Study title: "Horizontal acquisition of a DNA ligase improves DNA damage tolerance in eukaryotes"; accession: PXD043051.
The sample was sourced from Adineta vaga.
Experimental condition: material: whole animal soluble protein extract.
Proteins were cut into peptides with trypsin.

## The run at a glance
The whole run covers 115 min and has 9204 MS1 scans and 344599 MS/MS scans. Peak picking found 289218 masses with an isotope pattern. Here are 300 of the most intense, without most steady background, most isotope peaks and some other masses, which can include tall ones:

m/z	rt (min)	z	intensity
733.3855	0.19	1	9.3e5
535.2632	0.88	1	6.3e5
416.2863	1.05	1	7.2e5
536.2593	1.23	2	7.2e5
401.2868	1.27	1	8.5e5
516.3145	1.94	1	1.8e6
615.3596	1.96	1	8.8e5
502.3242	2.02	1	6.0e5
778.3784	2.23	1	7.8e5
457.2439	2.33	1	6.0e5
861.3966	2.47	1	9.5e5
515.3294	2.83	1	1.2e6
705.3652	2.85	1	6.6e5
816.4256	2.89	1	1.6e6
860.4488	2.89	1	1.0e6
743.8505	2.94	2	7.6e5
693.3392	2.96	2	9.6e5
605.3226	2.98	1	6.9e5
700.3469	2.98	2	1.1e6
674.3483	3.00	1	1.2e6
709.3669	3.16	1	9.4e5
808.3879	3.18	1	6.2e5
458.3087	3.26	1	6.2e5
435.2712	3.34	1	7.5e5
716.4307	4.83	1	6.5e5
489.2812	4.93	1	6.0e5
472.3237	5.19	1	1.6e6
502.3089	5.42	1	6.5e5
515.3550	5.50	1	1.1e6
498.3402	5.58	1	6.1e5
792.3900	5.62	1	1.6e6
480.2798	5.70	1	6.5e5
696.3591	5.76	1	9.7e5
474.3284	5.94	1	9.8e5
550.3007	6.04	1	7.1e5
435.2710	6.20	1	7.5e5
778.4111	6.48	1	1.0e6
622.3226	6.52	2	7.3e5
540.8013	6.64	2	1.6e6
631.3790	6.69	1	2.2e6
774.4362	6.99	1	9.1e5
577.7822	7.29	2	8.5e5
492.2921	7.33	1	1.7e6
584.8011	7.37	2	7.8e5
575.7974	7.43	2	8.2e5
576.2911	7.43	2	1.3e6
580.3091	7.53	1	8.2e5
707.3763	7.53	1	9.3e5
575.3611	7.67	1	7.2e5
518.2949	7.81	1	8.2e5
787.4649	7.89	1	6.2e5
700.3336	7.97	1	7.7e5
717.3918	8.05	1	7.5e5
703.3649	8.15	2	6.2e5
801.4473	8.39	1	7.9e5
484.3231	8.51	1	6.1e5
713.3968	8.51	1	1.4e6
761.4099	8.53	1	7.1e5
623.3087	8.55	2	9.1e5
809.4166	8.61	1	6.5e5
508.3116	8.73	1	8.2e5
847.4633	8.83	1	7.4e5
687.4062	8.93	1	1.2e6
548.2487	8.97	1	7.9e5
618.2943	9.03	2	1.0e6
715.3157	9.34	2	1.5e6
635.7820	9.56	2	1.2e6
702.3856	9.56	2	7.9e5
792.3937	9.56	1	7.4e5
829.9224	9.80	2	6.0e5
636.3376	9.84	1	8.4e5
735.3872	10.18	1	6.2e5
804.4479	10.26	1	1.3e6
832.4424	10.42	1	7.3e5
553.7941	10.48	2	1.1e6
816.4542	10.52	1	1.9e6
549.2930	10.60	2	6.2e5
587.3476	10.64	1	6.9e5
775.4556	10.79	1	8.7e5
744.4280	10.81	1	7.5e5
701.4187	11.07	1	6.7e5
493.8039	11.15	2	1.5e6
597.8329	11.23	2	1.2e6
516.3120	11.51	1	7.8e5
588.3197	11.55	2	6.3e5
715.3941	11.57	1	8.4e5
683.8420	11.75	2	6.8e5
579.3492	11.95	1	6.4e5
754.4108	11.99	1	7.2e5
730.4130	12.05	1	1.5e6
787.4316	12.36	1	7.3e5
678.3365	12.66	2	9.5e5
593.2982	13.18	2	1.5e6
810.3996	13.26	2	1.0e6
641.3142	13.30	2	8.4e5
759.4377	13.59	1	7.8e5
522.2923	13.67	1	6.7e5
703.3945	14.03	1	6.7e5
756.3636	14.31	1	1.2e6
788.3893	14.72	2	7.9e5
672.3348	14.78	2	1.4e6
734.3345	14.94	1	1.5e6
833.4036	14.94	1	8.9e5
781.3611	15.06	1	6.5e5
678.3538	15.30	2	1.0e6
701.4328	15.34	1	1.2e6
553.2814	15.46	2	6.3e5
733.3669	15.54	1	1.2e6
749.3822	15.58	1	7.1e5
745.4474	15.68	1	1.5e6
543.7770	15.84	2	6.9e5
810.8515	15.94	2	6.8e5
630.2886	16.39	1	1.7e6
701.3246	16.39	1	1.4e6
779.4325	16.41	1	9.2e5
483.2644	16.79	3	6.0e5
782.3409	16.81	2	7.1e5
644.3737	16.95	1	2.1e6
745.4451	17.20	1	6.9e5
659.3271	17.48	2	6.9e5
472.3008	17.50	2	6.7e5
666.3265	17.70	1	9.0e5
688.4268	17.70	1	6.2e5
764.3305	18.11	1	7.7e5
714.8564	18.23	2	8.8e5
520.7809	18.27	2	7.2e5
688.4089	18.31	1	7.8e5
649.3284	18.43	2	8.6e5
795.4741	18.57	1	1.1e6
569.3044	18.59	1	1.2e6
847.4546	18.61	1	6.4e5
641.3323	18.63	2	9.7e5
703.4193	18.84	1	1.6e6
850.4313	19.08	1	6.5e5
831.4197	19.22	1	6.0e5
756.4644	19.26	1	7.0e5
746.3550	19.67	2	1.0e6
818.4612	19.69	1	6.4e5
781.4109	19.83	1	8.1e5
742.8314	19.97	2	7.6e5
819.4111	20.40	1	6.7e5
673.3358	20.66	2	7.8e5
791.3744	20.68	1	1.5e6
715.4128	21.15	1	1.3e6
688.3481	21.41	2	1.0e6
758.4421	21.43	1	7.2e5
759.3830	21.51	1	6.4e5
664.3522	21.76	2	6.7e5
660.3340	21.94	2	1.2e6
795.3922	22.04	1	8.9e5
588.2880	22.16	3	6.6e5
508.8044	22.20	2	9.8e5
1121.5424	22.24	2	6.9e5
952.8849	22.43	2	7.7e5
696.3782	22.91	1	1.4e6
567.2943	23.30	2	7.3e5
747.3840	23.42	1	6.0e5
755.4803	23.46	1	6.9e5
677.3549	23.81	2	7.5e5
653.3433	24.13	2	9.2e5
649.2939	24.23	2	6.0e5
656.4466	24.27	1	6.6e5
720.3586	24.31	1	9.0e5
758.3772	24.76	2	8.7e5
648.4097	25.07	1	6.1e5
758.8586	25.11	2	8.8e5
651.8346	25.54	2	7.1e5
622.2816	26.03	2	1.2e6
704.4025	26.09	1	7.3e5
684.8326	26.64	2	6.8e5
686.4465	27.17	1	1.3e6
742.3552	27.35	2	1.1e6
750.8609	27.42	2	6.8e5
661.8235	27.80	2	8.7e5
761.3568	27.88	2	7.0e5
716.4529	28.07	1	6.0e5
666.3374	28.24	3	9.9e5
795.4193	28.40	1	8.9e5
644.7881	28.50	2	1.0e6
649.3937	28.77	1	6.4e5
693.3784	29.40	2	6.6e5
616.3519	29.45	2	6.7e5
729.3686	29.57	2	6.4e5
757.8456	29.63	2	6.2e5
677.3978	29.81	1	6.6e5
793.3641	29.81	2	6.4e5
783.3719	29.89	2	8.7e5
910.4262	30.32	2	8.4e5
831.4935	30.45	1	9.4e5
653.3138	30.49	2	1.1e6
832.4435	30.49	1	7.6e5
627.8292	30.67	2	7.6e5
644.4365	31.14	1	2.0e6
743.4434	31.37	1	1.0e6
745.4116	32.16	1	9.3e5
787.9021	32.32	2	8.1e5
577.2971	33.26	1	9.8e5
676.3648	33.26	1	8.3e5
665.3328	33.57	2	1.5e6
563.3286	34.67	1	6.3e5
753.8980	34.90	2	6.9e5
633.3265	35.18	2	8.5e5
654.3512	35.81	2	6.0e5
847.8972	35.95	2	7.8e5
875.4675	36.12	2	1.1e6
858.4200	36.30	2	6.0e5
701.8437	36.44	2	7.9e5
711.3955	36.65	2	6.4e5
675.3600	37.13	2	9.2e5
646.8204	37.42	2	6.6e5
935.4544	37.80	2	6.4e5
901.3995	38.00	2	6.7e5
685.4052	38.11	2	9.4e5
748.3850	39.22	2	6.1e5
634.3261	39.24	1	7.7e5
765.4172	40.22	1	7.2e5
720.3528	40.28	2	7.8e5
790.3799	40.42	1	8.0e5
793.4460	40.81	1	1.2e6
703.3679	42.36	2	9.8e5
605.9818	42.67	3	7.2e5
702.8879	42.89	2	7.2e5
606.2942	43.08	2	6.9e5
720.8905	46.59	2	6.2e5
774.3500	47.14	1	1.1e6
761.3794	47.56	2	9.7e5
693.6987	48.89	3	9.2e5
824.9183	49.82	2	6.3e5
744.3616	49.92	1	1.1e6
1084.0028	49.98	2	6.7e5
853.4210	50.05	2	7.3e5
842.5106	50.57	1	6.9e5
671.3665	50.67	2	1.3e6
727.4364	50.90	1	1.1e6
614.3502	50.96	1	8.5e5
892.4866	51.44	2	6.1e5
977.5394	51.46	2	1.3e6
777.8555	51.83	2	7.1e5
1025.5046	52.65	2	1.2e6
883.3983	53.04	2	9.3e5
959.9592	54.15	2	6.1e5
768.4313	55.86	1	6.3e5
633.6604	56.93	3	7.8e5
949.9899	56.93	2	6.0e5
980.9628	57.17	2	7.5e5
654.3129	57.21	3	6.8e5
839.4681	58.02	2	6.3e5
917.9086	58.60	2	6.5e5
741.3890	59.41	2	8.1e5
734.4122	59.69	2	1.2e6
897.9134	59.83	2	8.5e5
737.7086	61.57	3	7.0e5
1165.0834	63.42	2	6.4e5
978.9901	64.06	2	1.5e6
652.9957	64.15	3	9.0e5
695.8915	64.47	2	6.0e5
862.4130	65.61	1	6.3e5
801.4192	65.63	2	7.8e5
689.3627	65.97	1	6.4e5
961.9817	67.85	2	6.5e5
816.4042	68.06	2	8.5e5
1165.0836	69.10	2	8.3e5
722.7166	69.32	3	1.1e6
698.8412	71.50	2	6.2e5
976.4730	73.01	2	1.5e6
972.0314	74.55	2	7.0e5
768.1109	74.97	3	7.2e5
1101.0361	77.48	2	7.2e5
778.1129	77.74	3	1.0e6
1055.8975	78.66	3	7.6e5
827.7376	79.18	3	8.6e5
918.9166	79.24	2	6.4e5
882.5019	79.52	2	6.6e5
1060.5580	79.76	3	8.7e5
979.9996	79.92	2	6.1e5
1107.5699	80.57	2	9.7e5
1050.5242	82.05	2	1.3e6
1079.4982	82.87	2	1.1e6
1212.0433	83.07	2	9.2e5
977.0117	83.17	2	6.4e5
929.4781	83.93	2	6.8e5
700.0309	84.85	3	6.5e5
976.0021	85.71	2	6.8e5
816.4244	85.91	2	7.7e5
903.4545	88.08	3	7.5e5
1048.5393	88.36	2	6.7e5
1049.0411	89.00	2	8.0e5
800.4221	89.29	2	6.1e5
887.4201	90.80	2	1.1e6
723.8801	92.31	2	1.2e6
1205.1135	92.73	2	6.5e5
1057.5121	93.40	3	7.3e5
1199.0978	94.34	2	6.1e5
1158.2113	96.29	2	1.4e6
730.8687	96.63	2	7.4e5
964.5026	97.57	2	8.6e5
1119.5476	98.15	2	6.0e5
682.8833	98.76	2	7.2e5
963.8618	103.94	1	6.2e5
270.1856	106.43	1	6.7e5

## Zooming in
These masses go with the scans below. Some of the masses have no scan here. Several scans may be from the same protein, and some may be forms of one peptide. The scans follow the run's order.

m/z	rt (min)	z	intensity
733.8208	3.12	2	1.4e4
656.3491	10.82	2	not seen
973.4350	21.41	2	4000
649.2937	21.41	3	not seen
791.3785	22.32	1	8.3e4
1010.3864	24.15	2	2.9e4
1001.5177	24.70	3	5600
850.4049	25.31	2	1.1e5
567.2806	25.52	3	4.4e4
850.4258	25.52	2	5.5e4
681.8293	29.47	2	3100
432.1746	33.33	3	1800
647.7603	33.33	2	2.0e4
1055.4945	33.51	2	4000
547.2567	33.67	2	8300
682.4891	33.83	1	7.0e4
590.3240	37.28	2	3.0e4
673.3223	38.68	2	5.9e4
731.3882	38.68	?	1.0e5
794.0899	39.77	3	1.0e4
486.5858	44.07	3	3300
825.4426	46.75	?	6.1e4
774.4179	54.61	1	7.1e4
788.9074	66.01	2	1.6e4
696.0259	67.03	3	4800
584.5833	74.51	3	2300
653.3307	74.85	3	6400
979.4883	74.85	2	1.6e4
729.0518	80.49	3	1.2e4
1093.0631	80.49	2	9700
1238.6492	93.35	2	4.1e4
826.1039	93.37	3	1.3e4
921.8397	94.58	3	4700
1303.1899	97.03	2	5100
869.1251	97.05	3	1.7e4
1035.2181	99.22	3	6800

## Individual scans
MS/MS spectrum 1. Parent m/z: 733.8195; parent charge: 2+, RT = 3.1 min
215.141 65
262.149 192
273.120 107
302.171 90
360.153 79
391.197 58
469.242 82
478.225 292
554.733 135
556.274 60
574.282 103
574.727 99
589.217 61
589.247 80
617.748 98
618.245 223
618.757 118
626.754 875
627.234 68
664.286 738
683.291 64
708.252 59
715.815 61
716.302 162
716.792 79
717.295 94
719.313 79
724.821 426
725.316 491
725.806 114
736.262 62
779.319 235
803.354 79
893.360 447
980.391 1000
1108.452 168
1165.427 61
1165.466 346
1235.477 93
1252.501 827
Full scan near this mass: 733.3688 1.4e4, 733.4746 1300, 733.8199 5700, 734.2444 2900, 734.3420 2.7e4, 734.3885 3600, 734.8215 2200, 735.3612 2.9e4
Assignment: TLSGQSNDGESESR
Probability: 99%
Other candidates: none close
Protein: Uncharacterized protein (EDS130_LOCUS386, A0A813MIA5, Adineta ricciae)
Explained peaks:
mz,ion
262.149,y2
391.197,y3
478.225,y4
664.286,y6
779.319,y7
893.360,y8
980.391,y9
1108.452,y10
554.733,y10(2+)
1165.466,y11
1252.501,y12
626.754,y12(2+)
683.291,y13(2+)
215.141,b2
302.171,b3
574.282,b6
803.354,b8
574.727,y11-17(2+)
1235.477,y12-17
617.748,y12-18(2+)
618.245,y12-17(2+)
469.242,b5-18
556.274,b6-18
724.821,p-18(2+)
725.316,p-17(2+)
273.120,int(SGQ)
360.153,int(SGQS)

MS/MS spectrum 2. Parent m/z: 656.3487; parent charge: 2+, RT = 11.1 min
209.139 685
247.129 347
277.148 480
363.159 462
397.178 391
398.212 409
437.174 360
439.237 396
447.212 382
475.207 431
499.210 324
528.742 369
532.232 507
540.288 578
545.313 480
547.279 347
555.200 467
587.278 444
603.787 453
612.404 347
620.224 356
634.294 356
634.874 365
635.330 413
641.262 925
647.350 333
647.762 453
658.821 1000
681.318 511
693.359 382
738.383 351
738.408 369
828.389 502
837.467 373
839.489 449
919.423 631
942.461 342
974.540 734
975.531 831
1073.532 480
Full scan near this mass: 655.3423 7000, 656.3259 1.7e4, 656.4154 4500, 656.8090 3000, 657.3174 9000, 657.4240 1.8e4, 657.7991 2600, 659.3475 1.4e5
Assignment: AHEHVTVVYTR
Probability: 90%
Other candidates: none close
Protein: Chitinase domain-containing protein 1 (XAT740_LOCUS20826, A0A814SIS3, Adineta ricciae)
Explained peaks:
mz,ion
439.237,y3
738.408,y6
837.467,y7
974.540,y8
475.207,b4
447.212,a4
647.350,p-18(2+)

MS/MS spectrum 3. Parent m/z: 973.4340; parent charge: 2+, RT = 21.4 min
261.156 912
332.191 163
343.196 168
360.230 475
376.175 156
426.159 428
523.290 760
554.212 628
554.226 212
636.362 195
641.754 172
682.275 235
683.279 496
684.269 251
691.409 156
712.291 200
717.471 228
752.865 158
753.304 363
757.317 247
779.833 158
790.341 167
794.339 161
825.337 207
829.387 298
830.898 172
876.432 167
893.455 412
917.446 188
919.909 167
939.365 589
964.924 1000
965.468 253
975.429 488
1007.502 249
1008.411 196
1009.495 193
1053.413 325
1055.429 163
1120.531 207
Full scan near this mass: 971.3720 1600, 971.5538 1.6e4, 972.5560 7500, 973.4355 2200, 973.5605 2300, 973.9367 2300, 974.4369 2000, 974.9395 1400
Assignment: C(+57.02)QHQQAADNPC(+57.02)IYVNK
Probability: 99%
Other candidates: none close
Protein: TFIIS-type domain-containing protein (EDS130_LOCUS17692, A0A814KSS4, Adineta ricciae)
Explained peaks:
mz,ion
261.156,y2
360.230,y3
523.290,y4
636.362,y5
893.455,y7
1007.502,y8
829.387,y14(2+)
426.159,b3
554.212,b4
682.275,b5
753.304,b6
939.365,b8
1053.413,b9
712.291,b12(2+)
343.196,y3-17
876.432,y7-17
964.924,p-17(2+)

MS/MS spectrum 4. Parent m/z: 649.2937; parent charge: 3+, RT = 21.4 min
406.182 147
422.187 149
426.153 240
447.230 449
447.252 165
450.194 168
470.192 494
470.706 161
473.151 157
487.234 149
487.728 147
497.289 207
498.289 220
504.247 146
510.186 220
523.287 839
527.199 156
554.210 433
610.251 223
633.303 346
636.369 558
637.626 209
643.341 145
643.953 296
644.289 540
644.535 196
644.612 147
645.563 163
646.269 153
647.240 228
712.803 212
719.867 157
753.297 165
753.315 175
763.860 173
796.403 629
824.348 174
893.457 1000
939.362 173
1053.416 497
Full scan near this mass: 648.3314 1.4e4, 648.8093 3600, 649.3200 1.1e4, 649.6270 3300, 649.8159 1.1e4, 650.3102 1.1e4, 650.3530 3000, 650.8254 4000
Same neutral mass as scan 3, at another charge and at about the same time. The peaks in common include scan 3's b3, b4, b6, b8, b9, y4, y5 and y7.
Assignment: C(+57.02)QHQQAADNPC(+57.02)IYVNK
Probability: 99%
Other candidates: none close
Protein: TFIIS-type domain-containing protein (EDS130_LOCUS17692, A0A814KSS4, Adineta ricciae)
Explained peaks:
mz,ion
523.287,y4
636.369,y5
796.403,y6
893.457,y7
447.230,y7(2+)
504.247,y8(2+)
426.153,b3
554.210,b4
753.315,b6
824.348,b7
939.362,b8
470.192,b8(2+)
1053.416,b9
647.240,b11-17(2+)
633.303,int(PC(+57.02)IYV)

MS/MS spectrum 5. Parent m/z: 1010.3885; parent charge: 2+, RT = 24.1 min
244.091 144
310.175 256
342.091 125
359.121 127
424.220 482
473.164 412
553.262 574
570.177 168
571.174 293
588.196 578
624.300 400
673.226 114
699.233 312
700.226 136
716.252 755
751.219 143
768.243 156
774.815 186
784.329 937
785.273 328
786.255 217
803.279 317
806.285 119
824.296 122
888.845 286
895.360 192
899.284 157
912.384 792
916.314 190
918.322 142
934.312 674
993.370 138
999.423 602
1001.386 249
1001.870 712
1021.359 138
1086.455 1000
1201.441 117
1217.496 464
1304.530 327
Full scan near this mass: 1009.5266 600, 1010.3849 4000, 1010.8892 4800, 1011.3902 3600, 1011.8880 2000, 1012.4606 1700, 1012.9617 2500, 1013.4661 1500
Assignment: DQDNDQSM(+15.99)SGQC(+71.04)AENYK
Probability: 40%
Other candidates: none close
Protein: Fibrinogen C-terminal domain-containing protein (EDS130_LOCUS27665, A0A814ZPN7, Adineta ricciae), if the peptide is right
Explained peaks:
mz,ion
310.175,y2
424.220,y3
553.262,y4
624.300,y5
1217.496,y10
1304.530,y11
888.845,y15(2+)
244.091,b2
359.121,b3
473.164,b4
588.196,b5
716.252,b6
803.279,b7
342.091,b3-17
570.177,b5-18
785.273,b7-18
786.255,b7-17
1001.386,p-18(2+)
1001.870,p-17(2+)

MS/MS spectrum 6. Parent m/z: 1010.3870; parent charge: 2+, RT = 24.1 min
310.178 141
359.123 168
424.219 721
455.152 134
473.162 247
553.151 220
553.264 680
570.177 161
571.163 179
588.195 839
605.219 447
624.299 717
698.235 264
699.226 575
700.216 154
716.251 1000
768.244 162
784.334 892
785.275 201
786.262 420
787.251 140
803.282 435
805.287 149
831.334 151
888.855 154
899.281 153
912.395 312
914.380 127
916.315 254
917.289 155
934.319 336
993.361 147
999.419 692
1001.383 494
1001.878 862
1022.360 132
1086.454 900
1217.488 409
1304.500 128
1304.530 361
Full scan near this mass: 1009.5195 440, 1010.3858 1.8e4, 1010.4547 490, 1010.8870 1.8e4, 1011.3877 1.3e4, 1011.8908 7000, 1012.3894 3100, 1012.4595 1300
Assignment: DQDNDQSM(+15.99)SGQC(+71.04)AENYK
Probability: 45%
Other candidates: none close
Protein: Fibrinogen C-terminal domain-containing protein (EDS130_LOCUS27665, A0A814ZPN7, Adineta ricciae), if the peptide is right
Explained peaks:
mz,ion
310.178,y2
424.219,y3
553.264,y4
624.299,y5
1217.488,y10
1304.530,y11
831.334,y14(2+)
888.855,y15(2+)
359.123,b3
473.162,b4
588.195,b5
716.251,b6
803.282,b7
455.152,b4-18
570.177,b5-18
571.163,b5-17
698.235,b6-18
699.226,b6-17
785.275,b7-18
786.262,b7-17
1001.383,p-18(2+)
1001.878,p-17(2+)

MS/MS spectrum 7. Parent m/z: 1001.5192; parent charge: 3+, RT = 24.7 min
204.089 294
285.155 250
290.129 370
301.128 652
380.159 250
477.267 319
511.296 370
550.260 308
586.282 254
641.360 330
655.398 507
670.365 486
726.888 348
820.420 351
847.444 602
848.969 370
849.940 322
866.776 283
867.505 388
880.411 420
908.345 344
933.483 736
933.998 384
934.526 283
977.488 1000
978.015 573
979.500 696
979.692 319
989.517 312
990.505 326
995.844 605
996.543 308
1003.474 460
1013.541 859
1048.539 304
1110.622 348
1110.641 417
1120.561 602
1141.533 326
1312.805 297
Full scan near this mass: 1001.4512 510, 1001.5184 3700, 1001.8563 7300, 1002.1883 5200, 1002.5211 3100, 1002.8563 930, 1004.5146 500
Assignment: unknown

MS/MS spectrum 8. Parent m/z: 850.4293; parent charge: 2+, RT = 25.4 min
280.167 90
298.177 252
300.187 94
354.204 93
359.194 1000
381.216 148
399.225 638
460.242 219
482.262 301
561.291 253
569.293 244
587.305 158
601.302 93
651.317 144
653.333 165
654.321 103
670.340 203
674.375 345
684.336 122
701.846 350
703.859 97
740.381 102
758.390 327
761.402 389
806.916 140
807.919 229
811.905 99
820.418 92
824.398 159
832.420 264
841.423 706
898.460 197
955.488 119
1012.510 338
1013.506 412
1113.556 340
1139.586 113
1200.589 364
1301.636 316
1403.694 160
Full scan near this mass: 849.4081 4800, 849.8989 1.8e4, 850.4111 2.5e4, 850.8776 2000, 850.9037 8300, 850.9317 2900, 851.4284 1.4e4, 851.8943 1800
Assignment: SPLTTSTGGHSLTTPDK
Probability: 99%
Other candidates: none close
Protein: Uncharacterized protein (EDS130_LOCUS386, A0A813MIA5, Adineta ricciae)
Explained peaks:
mz,ion
359.194,y3
460.242,y4
561.291,y5
674.375,y6
761.402,y7
898.460,y8
955.488,y9
1012.510,y10
1113.556,y11
1200.589,y12
1301.636,y13
651.317,y13(2+)
701.846,y14(2+)
758.390,y15(2+)
806.916,y16(2+)
298.177,b3
399.225,b4
587.305,b6
280.167,b3-18
381.216,b4-18
482.262,b5-18
569.293,b6-18
670.340,b7-18
841.423,p-18(2+)
1013.506,y10 13C

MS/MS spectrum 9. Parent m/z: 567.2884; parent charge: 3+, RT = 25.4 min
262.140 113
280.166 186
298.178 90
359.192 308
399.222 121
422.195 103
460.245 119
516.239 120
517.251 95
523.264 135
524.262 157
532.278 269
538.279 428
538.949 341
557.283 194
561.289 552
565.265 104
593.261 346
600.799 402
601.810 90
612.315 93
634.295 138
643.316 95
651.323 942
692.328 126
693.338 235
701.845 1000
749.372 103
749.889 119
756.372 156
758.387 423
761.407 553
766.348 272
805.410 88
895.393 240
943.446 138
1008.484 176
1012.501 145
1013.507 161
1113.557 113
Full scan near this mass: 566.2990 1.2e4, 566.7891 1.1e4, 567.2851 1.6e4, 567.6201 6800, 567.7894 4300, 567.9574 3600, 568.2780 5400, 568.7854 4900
The same neutral mass as scan 8, at another charge and at about the same time. Recurring here: that scan's y4, y5, y7, y10, y11, y13(2+), y14(2+) and y15(2+).
Assignment: SPLTTSTGGHSLTTPDK
Probability: 99%
Other candidates: none close
Protein: Uncharacterized protein (EDS130_LOCUS386, A0A813MIA5, Adineta ricciae)
Explained peaks:
mz,ion
262.140,y2
359.192,y3
460.245,y4
561.289,y5
761.407,y7
1012.501,y10
1113.557,y11
557.283,y11(2+)
600.799,y12(2+)
651.323,y13(2+)
701.845,y14(2+)
758.387,y15(2+)
538.279,y16(3+)
298.178,b3
399.222,b4
693.338,y14-17(2+)
749.372,y15-18(2+)
280.166,b3-18
1008.484,b11-18
1013.507,y10 13C

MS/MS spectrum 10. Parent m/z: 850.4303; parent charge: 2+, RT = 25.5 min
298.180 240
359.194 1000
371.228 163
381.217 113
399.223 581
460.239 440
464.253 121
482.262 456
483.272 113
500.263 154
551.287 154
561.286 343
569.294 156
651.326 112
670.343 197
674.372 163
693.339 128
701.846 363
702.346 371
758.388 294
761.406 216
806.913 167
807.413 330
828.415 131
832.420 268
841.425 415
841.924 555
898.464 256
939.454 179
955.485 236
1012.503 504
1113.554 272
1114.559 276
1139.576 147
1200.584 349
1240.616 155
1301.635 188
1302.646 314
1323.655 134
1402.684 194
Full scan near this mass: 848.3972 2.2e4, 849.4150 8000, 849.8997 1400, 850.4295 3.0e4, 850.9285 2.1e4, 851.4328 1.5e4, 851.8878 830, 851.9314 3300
The same precursor as scan 8 and at about the same time. Recurring here: that scan's y10, y11, y12, y13, y13(2+), y14(2+), y15(2+) and y16(2+).
Assignment: SPLTTSTGGHSLTTPDK
Probability: 99%
Other candidates: none close
Protein: Uncharacterized protein (EDS130_LOCUS386, A0A813MIA5, Adineta ricciae)
Explained peaks:
mz,ion
359.194,y3
460.239,y4
561.286,y5
674.372,y6
761.406,y7
898.464,y8
955.485,y9
1012.503,y10
1113.554,y11
1200.584,y12
1301.635,y13
651.326,y13(2+)
1402.684,y14
701.846,y14(2+)
758.388,y15(2+)
806.913,y16(2+)
298.180,b3
399.223,b4
939.454,b10
1139.576,b12
1240.616,b13
693.339,y14-17(2+)
381.217,b4-18
482.262,b5-18
569.294,b6-18
670.343,b7-18
1323.655,b14-18
371.228,a4
841.425,p-18(2+)
841.924,p-17(2+)
702.346,y14(2+) 13C
1114.559,y11 13C

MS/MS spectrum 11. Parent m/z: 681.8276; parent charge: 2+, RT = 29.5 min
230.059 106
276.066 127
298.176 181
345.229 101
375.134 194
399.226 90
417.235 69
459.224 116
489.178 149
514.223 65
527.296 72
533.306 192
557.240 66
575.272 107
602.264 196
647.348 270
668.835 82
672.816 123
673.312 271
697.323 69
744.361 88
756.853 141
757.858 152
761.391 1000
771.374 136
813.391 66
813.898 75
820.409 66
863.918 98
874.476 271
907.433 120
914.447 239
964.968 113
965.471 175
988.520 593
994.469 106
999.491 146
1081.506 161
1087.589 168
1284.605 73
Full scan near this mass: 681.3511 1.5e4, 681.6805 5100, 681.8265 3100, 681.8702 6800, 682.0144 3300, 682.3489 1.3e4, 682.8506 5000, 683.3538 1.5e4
Assignment: C(+57.02)DVNINNSTGIR
Probability: 99%
Other candidates: none close
Protein: Uncharacterized protein (KXQ929_LOCUS3806, A0A818LKW3, Adineta steineri)
Explained peaks:
mz,ion
345.229,y3
533.306,y5
647.348,y6
761.391,y7
874.476,y8
988.520,y9
1087.589,y10
276.066,b2
375.134,b3
489.178,b4
602.264,b5
744.361,y7-17
672.816,p-18(2+)
673.312,p-17(2+)

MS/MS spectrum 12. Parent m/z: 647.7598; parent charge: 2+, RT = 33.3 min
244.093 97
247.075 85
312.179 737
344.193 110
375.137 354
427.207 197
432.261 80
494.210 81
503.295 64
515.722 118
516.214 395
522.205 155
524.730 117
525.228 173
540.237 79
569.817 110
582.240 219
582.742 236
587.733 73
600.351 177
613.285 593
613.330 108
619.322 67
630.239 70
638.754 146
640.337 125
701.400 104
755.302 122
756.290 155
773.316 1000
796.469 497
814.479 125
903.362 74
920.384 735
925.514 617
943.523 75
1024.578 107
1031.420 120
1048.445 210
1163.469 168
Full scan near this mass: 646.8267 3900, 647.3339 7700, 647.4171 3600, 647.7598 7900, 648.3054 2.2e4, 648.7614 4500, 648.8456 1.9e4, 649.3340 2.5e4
Assignment: MDQFC(+57.02)WDHR
Probability: 99%
Other candidates: none close
Protein: Uncharacterized protein (EDS130_LOCUS32753, A0A815GL05, Adineta ricciae)
Explained peaks:
mz,ion
312.179,y2
427.207,y3
613.285,y4
773.316,y5
920.384,y6
1048.445,y7
524.730,y7(2+)
1163.469,y8
582.240,y8(2+)
247.075,b2
375.137,b3
522.205,b4
755.302,y5-18
756.290,y5-17
903.362,y6-17
1031.420,y7-17
515.722,y7-18(2+)
516.214,y7-17(2+)
494.210,a4
638.754,p-18(2+)
244.093,int(DQ)
582.742,y8(2+) 13C

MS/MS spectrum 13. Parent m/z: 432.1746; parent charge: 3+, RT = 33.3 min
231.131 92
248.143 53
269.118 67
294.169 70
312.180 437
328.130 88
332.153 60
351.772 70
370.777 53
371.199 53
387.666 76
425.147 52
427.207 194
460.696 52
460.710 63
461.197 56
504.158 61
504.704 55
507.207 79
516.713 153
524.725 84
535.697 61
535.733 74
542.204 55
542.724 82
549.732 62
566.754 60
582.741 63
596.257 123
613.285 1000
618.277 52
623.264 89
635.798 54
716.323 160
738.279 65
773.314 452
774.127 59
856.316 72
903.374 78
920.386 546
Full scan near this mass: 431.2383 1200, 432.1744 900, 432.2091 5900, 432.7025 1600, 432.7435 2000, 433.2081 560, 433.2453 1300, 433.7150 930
Same neutral mass as scan 12, at another charge and at about the same time. Recurring here: scan 12's y2, y3, y4, y5, y6 and y7(2+).
Assignment: MDQFC(+57.02)WDHR
Probability: 99%
Other candidates: none close
Protein: Uncharacterized protein (EDS130_LOCUS32753, A0A815GL05, Adineta ricciae)
Explained peaks:
mz,ion
312.180,y2
427.207,y3
613.285,y4
773.314,y5
920.386,y6
460.696,y6(2+)
524.725,y7(2+)
294.169,y2-18
596.257,y4-17
461.197,y6(2+) 13C

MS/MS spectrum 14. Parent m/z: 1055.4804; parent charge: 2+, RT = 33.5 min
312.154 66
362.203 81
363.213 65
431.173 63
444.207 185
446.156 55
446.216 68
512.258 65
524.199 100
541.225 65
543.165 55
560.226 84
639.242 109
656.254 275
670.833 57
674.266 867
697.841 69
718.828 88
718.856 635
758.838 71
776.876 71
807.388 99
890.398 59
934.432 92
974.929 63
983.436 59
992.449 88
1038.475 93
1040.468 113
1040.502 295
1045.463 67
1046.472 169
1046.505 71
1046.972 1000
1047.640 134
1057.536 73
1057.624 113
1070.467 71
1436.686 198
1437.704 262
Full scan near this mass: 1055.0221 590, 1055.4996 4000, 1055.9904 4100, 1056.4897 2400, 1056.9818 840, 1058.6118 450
Assignment: no peptide assigned

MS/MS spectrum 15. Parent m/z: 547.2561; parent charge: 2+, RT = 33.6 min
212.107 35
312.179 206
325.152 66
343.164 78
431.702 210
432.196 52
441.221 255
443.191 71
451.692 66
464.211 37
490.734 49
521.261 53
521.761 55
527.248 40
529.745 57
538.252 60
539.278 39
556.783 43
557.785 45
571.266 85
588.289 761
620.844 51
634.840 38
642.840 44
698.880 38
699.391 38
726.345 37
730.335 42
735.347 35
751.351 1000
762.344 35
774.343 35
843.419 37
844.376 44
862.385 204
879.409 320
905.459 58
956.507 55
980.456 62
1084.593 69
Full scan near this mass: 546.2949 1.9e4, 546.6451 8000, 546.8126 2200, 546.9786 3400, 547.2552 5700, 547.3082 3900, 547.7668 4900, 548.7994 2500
Assignment: (+42.01)-ATQYFEHR
Probability: 99%
Other candidates: none close
Protein: Intraflagellar transport protein 140-like protein (BJG266_LOCUS2514, A0A815YRE6, Adineta steineri)
Explained peaks:
mz,ion
312.179,y2
441.221,y3
588.289,y4
751.351,y5
879.409,y6
980.456,y7
490.734,y7(2+)
343.164,b3
571.266,y4-17
862.385,y6-17
431.702,y6-17(2+)
325.152,b3-18
451.692,b7-17(2+)
538.252,p-18(2+)

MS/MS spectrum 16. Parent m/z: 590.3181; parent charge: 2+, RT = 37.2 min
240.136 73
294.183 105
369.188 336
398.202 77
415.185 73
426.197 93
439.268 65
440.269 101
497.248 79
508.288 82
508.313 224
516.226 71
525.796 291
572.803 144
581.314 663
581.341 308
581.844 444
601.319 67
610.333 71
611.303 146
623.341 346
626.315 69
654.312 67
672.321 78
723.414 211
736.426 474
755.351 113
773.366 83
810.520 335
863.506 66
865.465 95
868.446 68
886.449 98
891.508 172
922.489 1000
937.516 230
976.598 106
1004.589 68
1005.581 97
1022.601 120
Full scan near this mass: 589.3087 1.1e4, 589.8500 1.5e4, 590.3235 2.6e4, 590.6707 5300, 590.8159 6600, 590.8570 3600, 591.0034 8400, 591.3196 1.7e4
Assignment: EKGEIDTLFK
Probability: 99%
Other candidates: none close
Protein: ABC1 atypical kinase-like domain-containing protein (OKA104_LOCUS24764, A0A819I6V4, Adineta steineri)
Explained peaks:
mz,ion
294.183,y2
508.313,y4
623.341,y5
736.426,y6
865.465,y7
922.489,y8
525.796,y9(2+)
672.321,b6
773.366,b7
886.449,b8
240.136,b2-18
426.197,b4-18
654.312,b6-18
755.351,b7-18
868.446,b8-18
581.314,p-18(2+)
415.185,int(GEID)
Probable co-eluting peptide: RPDQLIPAIR (2+), giving b3 369.188, b4 497.248, b5 610.333, b6 723.414, y7 810.520, b8 891.508, b9 1004.589, y9 1022.601

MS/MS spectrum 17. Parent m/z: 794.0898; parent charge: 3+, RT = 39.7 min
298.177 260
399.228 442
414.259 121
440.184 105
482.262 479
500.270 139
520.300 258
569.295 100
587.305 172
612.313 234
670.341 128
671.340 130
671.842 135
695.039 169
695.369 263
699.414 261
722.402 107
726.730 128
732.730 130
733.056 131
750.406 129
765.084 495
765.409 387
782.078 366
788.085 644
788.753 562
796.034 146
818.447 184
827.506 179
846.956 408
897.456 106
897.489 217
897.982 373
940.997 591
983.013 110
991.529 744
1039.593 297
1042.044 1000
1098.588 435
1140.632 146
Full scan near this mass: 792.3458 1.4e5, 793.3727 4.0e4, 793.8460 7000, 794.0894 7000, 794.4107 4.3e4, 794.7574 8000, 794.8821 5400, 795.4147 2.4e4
Compared with scan 10, the neutral mass is about 680.40 Da heavier. Recurring here: scan 10's b3 and b4. Moved by the same mass, divided by the ion's charge: scan 10's y3 to 1039.593 (y9 here), y4 to 1140.632 (y10 here), y13(2+) to 991.529 (y19(2+) here), y14(2+) to 1042.044 (y20(2+) here), y15(2+) to 1098.588 (y21(2+) here).
Assignment: SPLTTSTGGHSLTTPDKNVTLPR
Probability: 99%
Other candidates: none close
Protein: Uncharacterized protein (EDS130_LOCUS386, A0A813MIA5, Adineta ricciae)
Explained peaks:
mz,ion
699.414,y6
827.506,y7
414.259,y7(2+)
1039.593,y9
520.300,y9(2+)
1140.632,y10
818.447,y15(2+)
846.956,y16(2+)
897.489,y17(2+)
940.997,y18(2+)
991.529,y19(2+)
1042.044,y20(2+)
1098.588,y21(2+)
732.730,y21(3+)
298.177,b3
399.228,b4
500.270,b5
587.305,b6
671.340,b14(2+)
983.013,y19-17(2+)
482.262,b5-18
569.295,b6-18
670.341,b7-18
788.085,p-18(3+)
671.842,b14(2+) 13C

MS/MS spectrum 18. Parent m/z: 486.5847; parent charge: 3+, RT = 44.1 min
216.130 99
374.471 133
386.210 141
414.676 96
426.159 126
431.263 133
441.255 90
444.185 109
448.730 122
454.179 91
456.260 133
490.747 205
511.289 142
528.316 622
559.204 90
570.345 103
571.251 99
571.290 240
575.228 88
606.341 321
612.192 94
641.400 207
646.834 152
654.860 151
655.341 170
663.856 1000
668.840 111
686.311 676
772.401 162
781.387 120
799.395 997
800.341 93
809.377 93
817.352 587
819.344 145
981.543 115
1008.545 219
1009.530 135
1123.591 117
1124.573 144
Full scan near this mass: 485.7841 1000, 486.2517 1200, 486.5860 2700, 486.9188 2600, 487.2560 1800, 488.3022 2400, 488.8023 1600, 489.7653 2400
Assignment: MDDGRIEIPLNGK
Probability: 99%
Other candidates: none close
Protein: Fibrinogen C-terminal domain-containing protein (EDS130_LOCUS27665, A0A814ZPN7, Adineta ricciae)
Explained peaks:
mz,ion
431.263,y4
528.316,y5
641.400,y6
606.341,y11(2+)
663.856,y12(2+)
575.228,b5
817.352,b7
511.289,y5-17
655.341,y12-17(2+)
444.185,int(DDGR)
456.260,int(GRIE)

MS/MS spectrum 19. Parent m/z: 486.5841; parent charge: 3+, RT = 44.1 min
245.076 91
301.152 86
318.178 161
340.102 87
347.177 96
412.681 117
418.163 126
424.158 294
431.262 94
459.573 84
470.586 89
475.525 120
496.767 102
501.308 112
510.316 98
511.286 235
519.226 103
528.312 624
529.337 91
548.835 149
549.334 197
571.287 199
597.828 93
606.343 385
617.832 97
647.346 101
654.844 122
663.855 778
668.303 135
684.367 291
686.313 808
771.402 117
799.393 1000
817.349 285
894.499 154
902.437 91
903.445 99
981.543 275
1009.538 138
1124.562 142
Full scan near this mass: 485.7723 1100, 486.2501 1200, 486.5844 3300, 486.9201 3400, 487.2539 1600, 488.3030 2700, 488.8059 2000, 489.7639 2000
The same precursor as scan 18 and at about the same time. The peaks in common include that scan's b7, y4, y5, y11(2+) and y12(2+).
Assignment: MDDGRIEIPLNGK
Probability: 99%
Other candidates: none close
Protein: Fibrinogen C-terminal domain-containing protein (EDS130_LOCUS27665, A0A814ZPN7, Adineta ricciae)
Explained peaks:
mz,ion
318.178,y3
431.262,y4
528.312,y5
548.835,y10(2+)
606.343,y11(2+)
663.855,y12(2+)
817.349,b7
301.152,y3-17
511.286,y5-17
597.828,y11-17(2+)
654.844,y12-18(2+)
549.334,y10(2+) 13C

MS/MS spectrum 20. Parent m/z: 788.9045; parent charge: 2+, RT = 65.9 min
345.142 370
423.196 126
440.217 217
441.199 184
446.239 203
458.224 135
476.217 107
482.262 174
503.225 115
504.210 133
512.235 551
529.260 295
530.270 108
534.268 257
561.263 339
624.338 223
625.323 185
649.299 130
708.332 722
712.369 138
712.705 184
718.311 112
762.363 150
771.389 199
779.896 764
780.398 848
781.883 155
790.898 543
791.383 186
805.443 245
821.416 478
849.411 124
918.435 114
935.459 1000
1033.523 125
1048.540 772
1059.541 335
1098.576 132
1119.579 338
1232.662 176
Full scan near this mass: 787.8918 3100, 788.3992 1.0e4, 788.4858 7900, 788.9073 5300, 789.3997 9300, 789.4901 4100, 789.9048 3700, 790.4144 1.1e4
Assignment: QSELALNIFDNGAK(+57.02)
Probability: 70%
Other candidates: none close
Protein: Uncharacterized protein (EDS130_LOCUS32753, A0A815GL05, Adineta ricciae), if the peptide is right
Explained peaks:
mz,ion
446.239,y4
561.263,y5
708.332,y6
821.416,y7
935.459,y8
1048.540,y9
1119.579,y10
1232.662,y11
345.142,b3
458.224,b4
529.260,b5
918.435,y8-17
440.217,b4-18
441.199,b4-17
512.235,b5-17
624.338,b6-18
625.323,b6-17
779.896,p-18(2+)
780.398,p-18(2+) 13C

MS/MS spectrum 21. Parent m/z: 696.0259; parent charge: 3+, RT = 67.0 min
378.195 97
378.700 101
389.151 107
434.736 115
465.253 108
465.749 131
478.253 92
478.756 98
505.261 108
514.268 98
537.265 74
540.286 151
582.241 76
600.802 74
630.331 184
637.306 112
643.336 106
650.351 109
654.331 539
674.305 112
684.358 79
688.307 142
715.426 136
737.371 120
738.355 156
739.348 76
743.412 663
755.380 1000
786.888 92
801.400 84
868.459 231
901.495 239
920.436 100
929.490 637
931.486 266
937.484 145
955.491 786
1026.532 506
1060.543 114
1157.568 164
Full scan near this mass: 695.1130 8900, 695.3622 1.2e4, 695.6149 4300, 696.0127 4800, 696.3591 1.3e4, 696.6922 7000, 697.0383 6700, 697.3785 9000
Assignment: KILC(+57.02)DLWMASITNDHIR
Probability: 99%
Other candidates: none close
Protein: ABC1 atypical kinase-like domain-containing protein (OKA104_LOCUS24764, A0A819I6V4, Adineta steineri)
Explained peaks:
mz,ion
540.286,y4
654.331,y5
755.380,y6
378.195,y6(2+)
868.459,y7
434.736,y7(2+)
955.491,y8
478.253,y8(2+)
1026.532,y9
1157.568,y10
630.331,b5
743.412,b6
929.490,b7
465.253,b7(2+)
1060.543,b8
637.306,y5-17
737.371,y6-18
738.355,y6-17
937.484,y8-18
505.261,y9-17(2+)
600.802,b10-18(2+)
901.495,a7
389.151,int(LC(+57.02)D)
478.756,y8(2+) 13C

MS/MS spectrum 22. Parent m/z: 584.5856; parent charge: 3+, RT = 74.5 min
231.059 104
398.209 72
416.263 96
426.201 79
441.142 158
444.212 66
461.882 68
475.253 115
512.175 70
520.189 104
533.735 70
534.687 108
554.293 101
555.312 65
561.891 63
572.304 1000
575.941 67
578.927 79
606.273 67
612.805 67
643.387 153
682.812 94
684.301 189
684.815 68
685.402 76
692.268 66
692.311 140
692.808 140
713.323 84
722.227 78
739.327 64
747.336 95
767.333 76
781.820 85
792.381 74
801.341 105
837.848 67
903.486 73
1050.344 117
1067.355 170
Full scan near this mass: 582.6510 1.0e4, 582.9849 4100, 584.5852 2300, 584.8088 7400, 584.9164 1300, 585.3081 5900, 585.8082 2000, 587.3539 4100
Assignment: none found

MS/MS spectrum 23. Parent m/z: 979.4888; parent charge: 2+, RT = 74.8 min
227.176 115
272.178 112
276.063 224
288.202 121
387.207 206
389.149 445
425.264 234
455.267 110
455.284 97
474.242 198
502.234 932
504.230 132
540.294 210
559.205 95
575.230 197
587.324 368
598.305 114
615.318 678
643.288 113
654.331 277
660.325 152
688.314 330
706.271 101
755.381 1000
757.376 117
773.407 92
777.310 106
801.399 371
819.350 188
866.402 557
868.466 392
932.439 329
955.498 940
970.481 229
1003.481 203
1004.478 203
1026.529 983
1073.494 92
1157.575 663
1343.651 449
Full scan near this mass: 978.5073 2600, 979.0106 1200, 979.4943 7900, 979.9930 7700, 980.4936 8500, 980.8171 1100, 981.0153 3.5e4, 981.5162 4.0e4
Against scan 21, this peptide measures about 128.09 Da lighter. Recurring here: that scan's y4, y5, y6, y7, y8, y9 and y10. Moved by the same mass: scan 21's b5 to 502.234 (b4 here), b6 to 615.318 (b5 here), b7 to 801.399 (b6 here), b8 to 932.439 (b7 here).
Assignment: ILC(+57.02)DLWMASITNDHIR
Probability: 99%
Other candidates: none close
Protein: ABC1 atypical kinase-like domain-containing protein (OKA104_LOCUS24764, A0A819I6V4, Adineta steineri)
Explained peaks:
mz,ion
288.202,y2
425.264,y3
540.294,y4
654.331,y5
755.381,y6
868.466,y7
955.498,y8
1026.529,y9
1157.575,y10
1343.651,y11
866.402,y14(2+)
227.176,b2
387.207,b3
502.234,b4
615.318,b5
801.399,b6
932.439,b7
1003.481,b8
474.242,a4
587.324,a5
773.407,a6
970.481,p-18(2+)
276.063,int(C(+57.02)D)
389.149,int(LC(+57.02)D)
575.230,int(C(+57.02)DLW)
1004.478,b8 13C

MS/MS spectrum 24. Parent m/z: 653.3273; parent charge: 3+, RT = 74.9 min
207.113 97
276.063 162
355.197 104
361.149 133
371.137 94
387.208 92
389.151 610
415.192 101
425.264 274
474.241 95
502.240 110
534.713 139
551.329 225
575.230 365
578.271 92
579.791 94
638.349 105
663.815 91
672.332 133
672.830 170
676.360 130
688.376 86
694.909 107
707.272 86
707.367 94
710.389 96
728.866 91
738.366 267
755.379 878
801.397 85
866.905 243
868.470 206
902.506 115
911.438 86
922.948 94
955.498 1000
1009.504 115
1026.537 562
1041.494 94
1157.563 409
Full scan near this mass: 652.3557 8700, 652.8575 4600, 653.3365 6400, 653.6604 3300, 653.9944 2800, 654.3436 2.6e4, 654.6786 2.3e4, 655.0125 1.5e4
Same neutral mass as scan 23, in a different charge state and at about the same time. Recurring here: scan 23's b4, b6, y3, y6, y7, y8, y9 and y10.
Assignment: ILC(+57.02)DLWMASITNDHIR
Probability: 99%
Other candidates: none close
Protein: ABC1 atypical kinase-like domain-containing protein (OKA104_LOCUS24764, A0A819I6V4, Adineta steineri)
Explained peaks:
mz,ion
425.264,y3
755.379,y6
868.470,y7
955.498,y8
1026.537,y9
1157.563,y10
672.332,y11(2+)
728.866,y12(2+)
922.948,y15(2+)
387.208,b3
502.240,b4
801.397,b6
738.366,y6-17
1009.504,y9-17
663.815,y11-17(2+)
474.241,a4
389.151,int(LC(+57.02)D)
575.230,int(C(+57.02)DLW)
672.830,y11(2+) 13C

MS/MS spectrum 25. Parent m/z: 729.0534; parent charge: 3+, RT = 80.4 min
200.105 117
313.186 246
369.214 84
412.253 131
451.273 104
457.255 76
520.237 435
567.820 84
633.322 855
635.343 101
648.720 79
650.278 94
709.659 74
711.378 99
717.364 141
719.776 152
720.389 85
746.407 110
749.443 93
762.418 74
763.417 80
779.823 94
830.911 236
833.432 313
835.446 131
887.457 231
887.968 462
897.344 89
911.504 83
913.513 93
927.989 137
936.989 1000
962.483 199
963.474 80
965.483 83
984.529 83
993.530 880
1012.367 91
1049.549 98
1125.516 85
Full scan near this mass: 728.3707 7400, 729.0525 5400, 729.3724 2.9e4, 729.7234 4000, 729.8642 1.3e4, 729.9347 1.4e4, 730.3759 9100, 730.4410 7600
Assignment: AQIVLLDHGLYESLLSEER
Probability: 99%
Other candidates: none close
Protein: ABC1 atypical kinase-like domain-containing protein (OKA104_LOCUS24764, A0A819I6V4, Adineta steineri)
Explained peaks:
mz,ion
520.237,y4
633.322,y5
746.407,y6
833.432,y7
962.483,y8
830.911,y14(2+)
887.457,y15(2+)
936.989,y16(2+)
993.530,y17(2+)
200.105,b2
313.186,b3
412.253,b4
720.389,b13(2+)
927.989,y16-18(2+)
984.529,y17-18(2+)
711.378,b13-18(2+)

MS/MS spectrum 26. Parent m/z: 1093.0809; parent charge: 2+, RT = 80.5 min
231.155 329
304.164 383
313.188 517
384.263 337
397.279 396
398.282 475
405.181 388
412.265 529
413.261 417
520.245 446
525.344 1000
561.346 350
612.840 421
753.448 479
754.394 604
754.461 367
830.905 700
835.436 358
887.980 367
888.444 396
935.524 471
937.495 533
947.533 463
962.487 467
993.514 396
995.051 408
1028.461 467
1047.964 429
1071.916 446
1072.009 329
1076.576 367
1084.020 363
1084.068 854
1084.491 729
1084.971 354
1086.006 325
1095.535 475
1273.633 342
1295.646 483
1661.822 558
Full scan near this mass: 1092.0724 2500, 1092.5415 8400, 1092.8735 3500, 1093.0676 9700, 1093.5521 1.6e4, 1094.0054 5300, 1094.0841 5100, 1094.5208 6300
Same neutral mass as scan 25, at another charge and at about the same time. Shared peaks include that scan's b3, y4, y8, y14(2+) and y17(2+).
Assignment: AQIVLLDHGLYESLLSEER
Probability: 99%
Other candidates: none close
Protein: ABC1 atypical kinase-like domain-containing protein (OKA104_LOCUS24764, A0A819I6V4, Adineta steineri)
Explained peaks:
mz,ion
304.164,y2
520.245,y4
962.487,y8
1295.646,y11
830.905,y14(2+)
993.514,y17(2+)
313.188,b3
525.344,b5
753.448,b7
947.533,b9
1084.068,p-18(2+)

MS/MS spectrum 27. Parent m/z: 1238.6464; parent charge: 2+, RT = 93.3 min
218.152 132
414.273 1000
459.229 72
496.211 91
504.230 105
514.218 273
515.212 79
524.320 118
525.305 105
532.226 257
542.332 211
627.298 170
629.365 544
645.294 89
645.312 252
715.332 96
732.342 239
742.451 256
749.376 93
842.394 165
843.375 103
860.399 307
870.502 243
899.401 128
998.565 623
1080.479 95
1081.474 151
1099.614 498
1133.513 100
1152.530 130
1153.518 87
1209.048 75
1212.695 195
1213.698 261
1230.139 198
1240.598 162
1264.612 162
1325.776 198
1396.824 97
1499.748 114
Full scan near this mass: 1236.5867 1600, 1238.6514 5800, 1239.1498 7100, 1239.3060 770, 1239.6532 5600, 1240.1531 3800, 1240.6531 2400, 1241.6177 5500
Assignment: TDDSILSQGYALLTGAQLSQPVAK
Probability: 99%
Other candidates: none close
Protein: Dolichyl-diphosphooligosaccharide--protein glycosyltransferase subunit 2 (JYZ213_LOCUS3195, A0A818R610, Adineta steineri)
Explained peaks:
mz,ion
218.152,y2
414.273,y4
542.332,y5
629.365,y6
742.451,y7
870.502,y8
998.565,y10
1099.614,y11
1212.695,y12
1325.776,y13
1396.824,y14
532.226,b5
645.312,b6
732.342,b7
860.399,b8
1080.479,b10
1264.612,b12
525.305,y5-17
514.218,b5-18
627.298,b6-18
842.394,b8-18
843.375,b8-17
899.401,b9-18
1133.513,b11-18
504.230,a5
1230.139,p-17(2+)
1213.698,y12 13C

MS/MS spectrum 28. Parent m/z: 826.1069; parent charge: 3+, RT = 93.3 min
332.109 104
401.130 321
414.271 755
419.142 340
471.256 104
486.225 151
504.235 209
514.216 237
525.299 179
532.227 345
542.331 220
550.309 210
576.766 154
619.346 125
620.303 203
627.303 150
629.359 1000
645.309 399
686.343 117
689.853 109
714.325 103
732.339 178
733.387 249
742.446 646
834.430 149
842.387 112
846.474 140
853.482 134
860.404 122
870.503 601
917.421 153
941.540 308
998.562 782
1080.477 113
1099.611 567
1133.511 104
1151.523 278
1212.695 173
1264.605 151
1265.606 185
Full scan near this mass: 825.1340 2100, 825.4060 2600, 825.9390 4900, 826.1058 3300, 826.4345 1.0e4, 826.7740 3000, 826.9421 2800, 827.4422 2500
Same neutral mass as scan 27, in a different charge state and at about the same time. Recurring here: that scan's y4, y5, y6, y7, y8, y10, y11 and y12.
Assignment: TDDSILSQGYALLTGAQLSQPVAK
Probability: 99%
Other candidates: none close
Protein: Dolichyl-diphosphooligosaccharide--protein glycosyltransferase subunit 2 (JYZ213_LOCUS3195, A0A818R610, Adineta steineri)
Explained peaks:
mz,ion
414.271,y4
542.331,y5
629.359,y6
742.446,y7
870.503,y8
941.540,y9
998.562,y10
1099.611,y11
550.309,y11(2+)
1212.695,y12
332.109,b3
419.142,b4
532.227,b5
645.309,b6
732.339,b7
860.404,b8
917.421,b9
1080.477,b10
1151.523,b11
1264.605,b12
525.299,y5-17
853.482,y8-17
401.130,b4-18
514.216,b5-18
627.303,b6-18
714.325,b7-18
842.387,b8-18
1133.511,b11-18
1265.606,b12 13C

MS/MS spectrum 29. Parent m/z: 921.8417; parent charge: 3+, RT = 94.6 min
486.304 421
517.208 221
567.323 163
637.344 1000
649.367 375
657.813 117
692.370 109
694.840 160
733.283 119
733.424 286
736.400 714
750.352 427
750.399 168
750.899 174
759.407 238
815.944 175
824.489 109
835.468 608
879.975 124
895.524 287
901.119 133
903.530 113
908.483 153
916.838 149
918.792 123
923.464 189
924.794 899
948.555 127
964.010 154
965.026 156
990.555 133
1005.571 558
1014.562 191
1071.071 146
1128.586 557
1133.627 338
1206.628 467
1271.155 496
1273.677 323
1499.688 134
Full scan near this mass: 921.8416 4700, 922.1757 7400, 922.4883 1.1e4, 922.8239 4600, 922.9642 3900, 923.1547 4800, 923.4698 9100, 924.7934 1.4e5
Assignment: KPSGLVLEAPFYNTLQGLVSYPLTR
Probability: 90%
Other candidates: none close
Protein: Serine aminopeptidase S33 domain-containing protein (EDS130_LOCUS34274, A0A815Y9S6, Adineta ricciae)
Explained peaks:
mz,ion
486.304,y4
649.367,y5
736.400,y6
835.468,y7
948.555,y8
1005.571,y9
1133.627,y10
567.323,y10(2+)
824.489,b8
895.524,b9
759.407,b14(2+)
815.944,b15(2+)
879.975,b16(2+)
908.483,b17(2+)
965.026,b18(2+)
1014.562,b19(2+)
750.399,b14-18(2+)
750.899,b14-17(2+)

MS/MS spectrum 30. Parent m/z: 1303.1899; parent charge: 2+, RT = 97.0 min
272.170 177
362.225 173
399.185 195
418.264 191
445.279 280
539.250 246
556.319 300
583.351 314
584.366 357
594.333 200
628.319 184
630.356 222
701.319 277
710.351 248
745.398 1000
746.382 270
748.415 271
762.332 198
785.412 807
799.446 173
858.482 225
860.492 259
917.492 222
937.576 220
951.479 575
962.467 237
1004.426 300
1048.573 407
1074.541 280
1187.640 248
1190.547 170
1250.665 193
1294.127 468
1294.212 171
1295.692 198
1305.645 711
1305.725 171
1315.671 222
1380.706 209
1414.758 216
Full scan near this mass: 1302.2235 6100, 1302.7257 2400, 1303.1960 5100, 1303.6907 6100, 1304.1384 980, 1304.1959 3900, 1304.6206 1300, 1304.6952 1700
Assignment: ITHEIDELTQIVTDVISDPTLPR
Probability: 60%
Other candidates: none close
Protein: TFIIS-type domain-containing protein (EDS130_LOCUS17692, A0A814KSS4, Adineta ricciae), if the peptide is right
Explained peaks:
mz,ion
272.170,y2
583.351,y5
785.412,y7
594.333,b5
951.479,b8
1295.692,y12-17

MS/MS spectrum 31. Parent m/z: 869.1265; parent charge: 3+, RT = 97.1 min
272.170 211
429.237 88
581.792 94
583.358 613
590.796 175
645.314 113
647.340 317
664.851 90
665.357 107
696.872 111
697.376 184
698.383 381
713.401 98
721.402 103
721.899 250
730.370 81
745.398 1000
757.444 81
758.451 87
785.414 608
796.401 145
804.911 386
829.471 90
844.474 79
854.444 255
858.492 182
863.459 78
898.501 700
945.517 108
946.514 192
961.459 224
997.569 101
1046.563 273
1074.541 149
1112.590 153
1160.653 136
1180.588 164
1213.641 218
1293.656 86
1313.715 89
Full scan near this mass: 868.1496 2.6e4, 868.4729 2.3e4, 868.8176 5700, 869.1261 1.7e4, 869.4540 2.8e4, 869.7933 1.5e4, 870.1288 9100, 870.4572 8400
Assignment: ITHEIDELTQIVTDVISDPTLPR
Probability: 90%
Other candidates: none close
Protein: TFIIS-type domain-containing protein (EDS130_LOCUS17692, A0A814KSS4, Adineta ricciae)
Explained peaks:
mz,ion
272.170,y2
583.358,y5
698.383,y6
785.414,y7
898.501,y8
997.569,y9
1112.590,y10
1213.641,y11
713.401,y13(2+)
1180.588,b10
590.796,b10(2+)
647.340,b11(2+)
696.872,b12(2+)
804.911,b14(2+)
854.444,b15(2+)
581.792,b10-18(2+)
796.401,b14-17(2+)
863.459,p-17(3+)
429.237,int(IVTD)
697.376,b12(2+) 13C

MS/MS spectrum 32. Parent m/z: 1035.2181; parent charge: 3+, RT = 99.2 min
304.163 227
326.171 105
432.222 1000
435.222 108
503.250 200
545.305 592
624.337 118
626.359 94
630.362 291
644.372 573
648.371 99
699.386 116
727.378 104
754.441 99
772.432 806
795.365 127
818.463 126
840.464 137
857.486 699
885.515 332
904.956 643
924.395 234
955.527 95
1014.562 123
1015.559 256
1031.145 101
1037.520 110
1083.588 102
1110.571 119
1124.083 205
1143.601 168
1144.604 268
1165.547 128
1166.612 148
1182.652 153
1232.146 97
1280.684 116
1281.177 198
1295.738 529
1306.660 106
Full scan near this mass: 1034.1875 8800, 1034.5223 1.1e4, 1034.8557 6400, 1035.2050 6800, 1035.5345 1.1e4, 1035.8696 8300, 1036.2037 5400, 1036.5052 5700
Assignment: IGQAFINLPEVIPVEYYEELQILQER
Probability: 90%
Other candidates: none close
Protein: ABC1 atypical kinase-like domain-containing protein (OKA104_LOCUS24764, A0A819I6V4, Adineta steineri)
Explained peaks:
mz,ion
304.163,y2
432.222,y3
545.305,y4
904.956,y14(2+)
1124.083,y18(2+)
630.362,b6
857.486,b8
1083.588,b10
1182.652,b11
1295.738,b12
727.378,b7-17
840.464,b8-17
326.171,int(PEV)

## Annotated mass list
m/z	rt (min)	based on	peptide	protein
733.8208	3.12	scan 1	TLSGQSNDGESESR	Uncharacterized protein (A0A813MIA5)
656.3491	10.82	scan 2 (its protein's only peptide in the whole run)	AHEHVTVVYTR	Chitinase domain-containing protein 1 (A0A814SIS3) (rests on one peptide)
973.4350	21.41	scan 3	C(+57.02)QHQQAADNPC(+57.02)IYVNK	TFIIS-type domain-containing protein (A0A814KSS4)
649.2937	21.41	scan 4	C(+57.02)QHQQAADNPC(+57.02)IYVNK	TFIIS-type domain-containing protein (A0A814KSS4)
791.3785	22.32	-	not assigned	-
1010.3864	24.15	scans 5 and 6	DQDNDQSM(+15.99)SGQC(+71.04)AENYK (only a guess)	Fibrinogen C-terminal domain-containing protein (A0A814ZPN7), if the peptide is right
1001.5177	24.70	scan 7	not assigned	-
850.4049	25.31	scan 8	SPLTTSTGGHSLTTPDK	Uncharacterized protein (A0A813MIA5)
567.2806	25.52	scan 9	SPLTTSTGGHSLTTPDK	Uncharacterized protein (A0A813MIA5)
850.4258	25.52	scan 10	SPLTTSTGGHSLTTPDK	Uncharacterized protein (A0A813MIA5)
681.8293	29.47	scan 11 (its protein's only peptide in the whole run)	C(+57.02)DVNINNSTGIR	Uncharacterized protein (A0A818LKW3) (rests on one peptide)
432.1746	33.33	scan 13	MDQFC(+57.02)WDHR	Uncharacterized protein (A0A815GL05)
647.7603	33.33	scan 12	MDQFC(+57.02)WDHR	Uncharacterized protein (A0A815GL05)
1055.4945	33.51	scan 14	not assigned	-
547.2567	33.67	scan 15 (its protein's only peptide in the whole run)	(+42.01)-ATQYFEHR	Intraflagellar transport protein 140-like protein (A0A815YRE6) (rests on one peptide)
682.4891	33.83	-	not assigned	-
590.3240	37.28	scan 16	EKGEIDTLFK	ABC1 atypical kinase-like domain-containing protein (A0A819I6V4)
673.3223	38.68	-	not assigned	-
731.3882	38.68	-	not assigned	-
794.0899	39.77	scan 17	SPLTTSTGGHSLTTPDKNVTLPR	Uncharacterized protein (A0A813MIA5)
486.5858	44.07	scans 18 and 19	MDDGRIEIPLNGK	Fibrinogen C-terminal domain-containing protein (A0A814ZPN7)
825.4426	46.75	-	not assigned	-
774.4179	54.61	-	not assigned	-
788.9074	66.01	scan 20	QSELALNIFDNGAK(+57.02) (uncertain)	Uncharacterized protein (A0A815GL05), if the peptide is right
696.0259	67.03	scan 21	KILC(+57.02)DLWMASITNDHIR	ABC1 atypical kinase-like domain-containing protein (A0A819I6V4)
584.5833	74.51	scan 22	not assigned	-
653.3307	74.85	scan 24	ILC(+57.02)DLWMASITNDHIR	ABC1 atypical kinase-like domain-containing protein (A0A819I6V4)
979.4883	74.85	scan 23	ILC(+57.02)DLWMASITNDHIR	ABC1 atypical kinase-like domain-containing protein (A0A819I6V4)
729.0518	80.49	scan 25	AQIVLLDHGLYESLLSEER	ABC1 atypical kinase-like domain-containing protein (A0A819I6V4)
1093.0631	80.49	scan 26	AQIVLLDHGLYESLLSEER	ABC1 atypical kinase-like domain-containing protein (A0A819I6V4)
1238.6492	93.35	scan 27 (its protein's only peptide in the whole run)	TDDSILSQGYALLTGAQLSQPVAK	Dolichyl-diphosphooligosaccharide--protein glycosyltransferase subunit 2 (A0A818R610) (rests on one peptide)
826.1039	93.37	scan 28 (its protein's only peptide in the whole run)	TDDSILSQGYALLTGAQLSQPVAK	Dolichyl-diphosphooligosaccharide--protein glycosyltransferase subunit 2 (A0A818R610) (rests on one peptide)
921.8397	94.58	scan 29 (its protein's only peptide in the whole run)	KPSGLVLEAPFYNTLQGLVSYPLTR	Serine aminopeptidase S33 domain-containing protein (A0A815Y9S6) (rests on one peptide)
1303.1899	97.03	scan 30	ITHEIDELTQIVTDVISDPTLPR (uncertain)	TFIIS-type domain-containing protein (A0A814KSS4), if the peptide is right
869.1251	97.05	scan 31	ITHEIDELTQIVTDVISDPTLPR	TFIIS-type domain-containing protein (A0A814KSS4)
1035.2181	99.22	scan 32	IGQAFINLPEVIPVEYYEELQILQER	ABC1 atypical kinase-like domain-containing protein (A0A819I6V4)

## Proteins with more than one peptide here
- Scans 1, 8, 9, 10 and 17: 3 peptides of Uncharacterized protein (EDS130_LOCUS386, A0A813MIA5, Adineta ricciae). These scans cover residues 1731-1767 of its 1854 residues.
- Scans 3, 4 and 31: 2 peptides of TFIIS-type domain-containing protein (EDS130_LOCUS17692, A0A814KSS4, Adineta ricciae). These scans cover residues 68-106 of its 151 residues. Scan 30 may belong here too.
- Scans 16, 21, 23, 24, 25, 26 and 32: 5 peptides of ABC1 atypical kinase-like domain-containing protein (OKA104_LOCUS24764, A0A819I6V4, Adineta steineri). These scans cover residues 145-170, 175-184 and 362-397 of its 548 residues.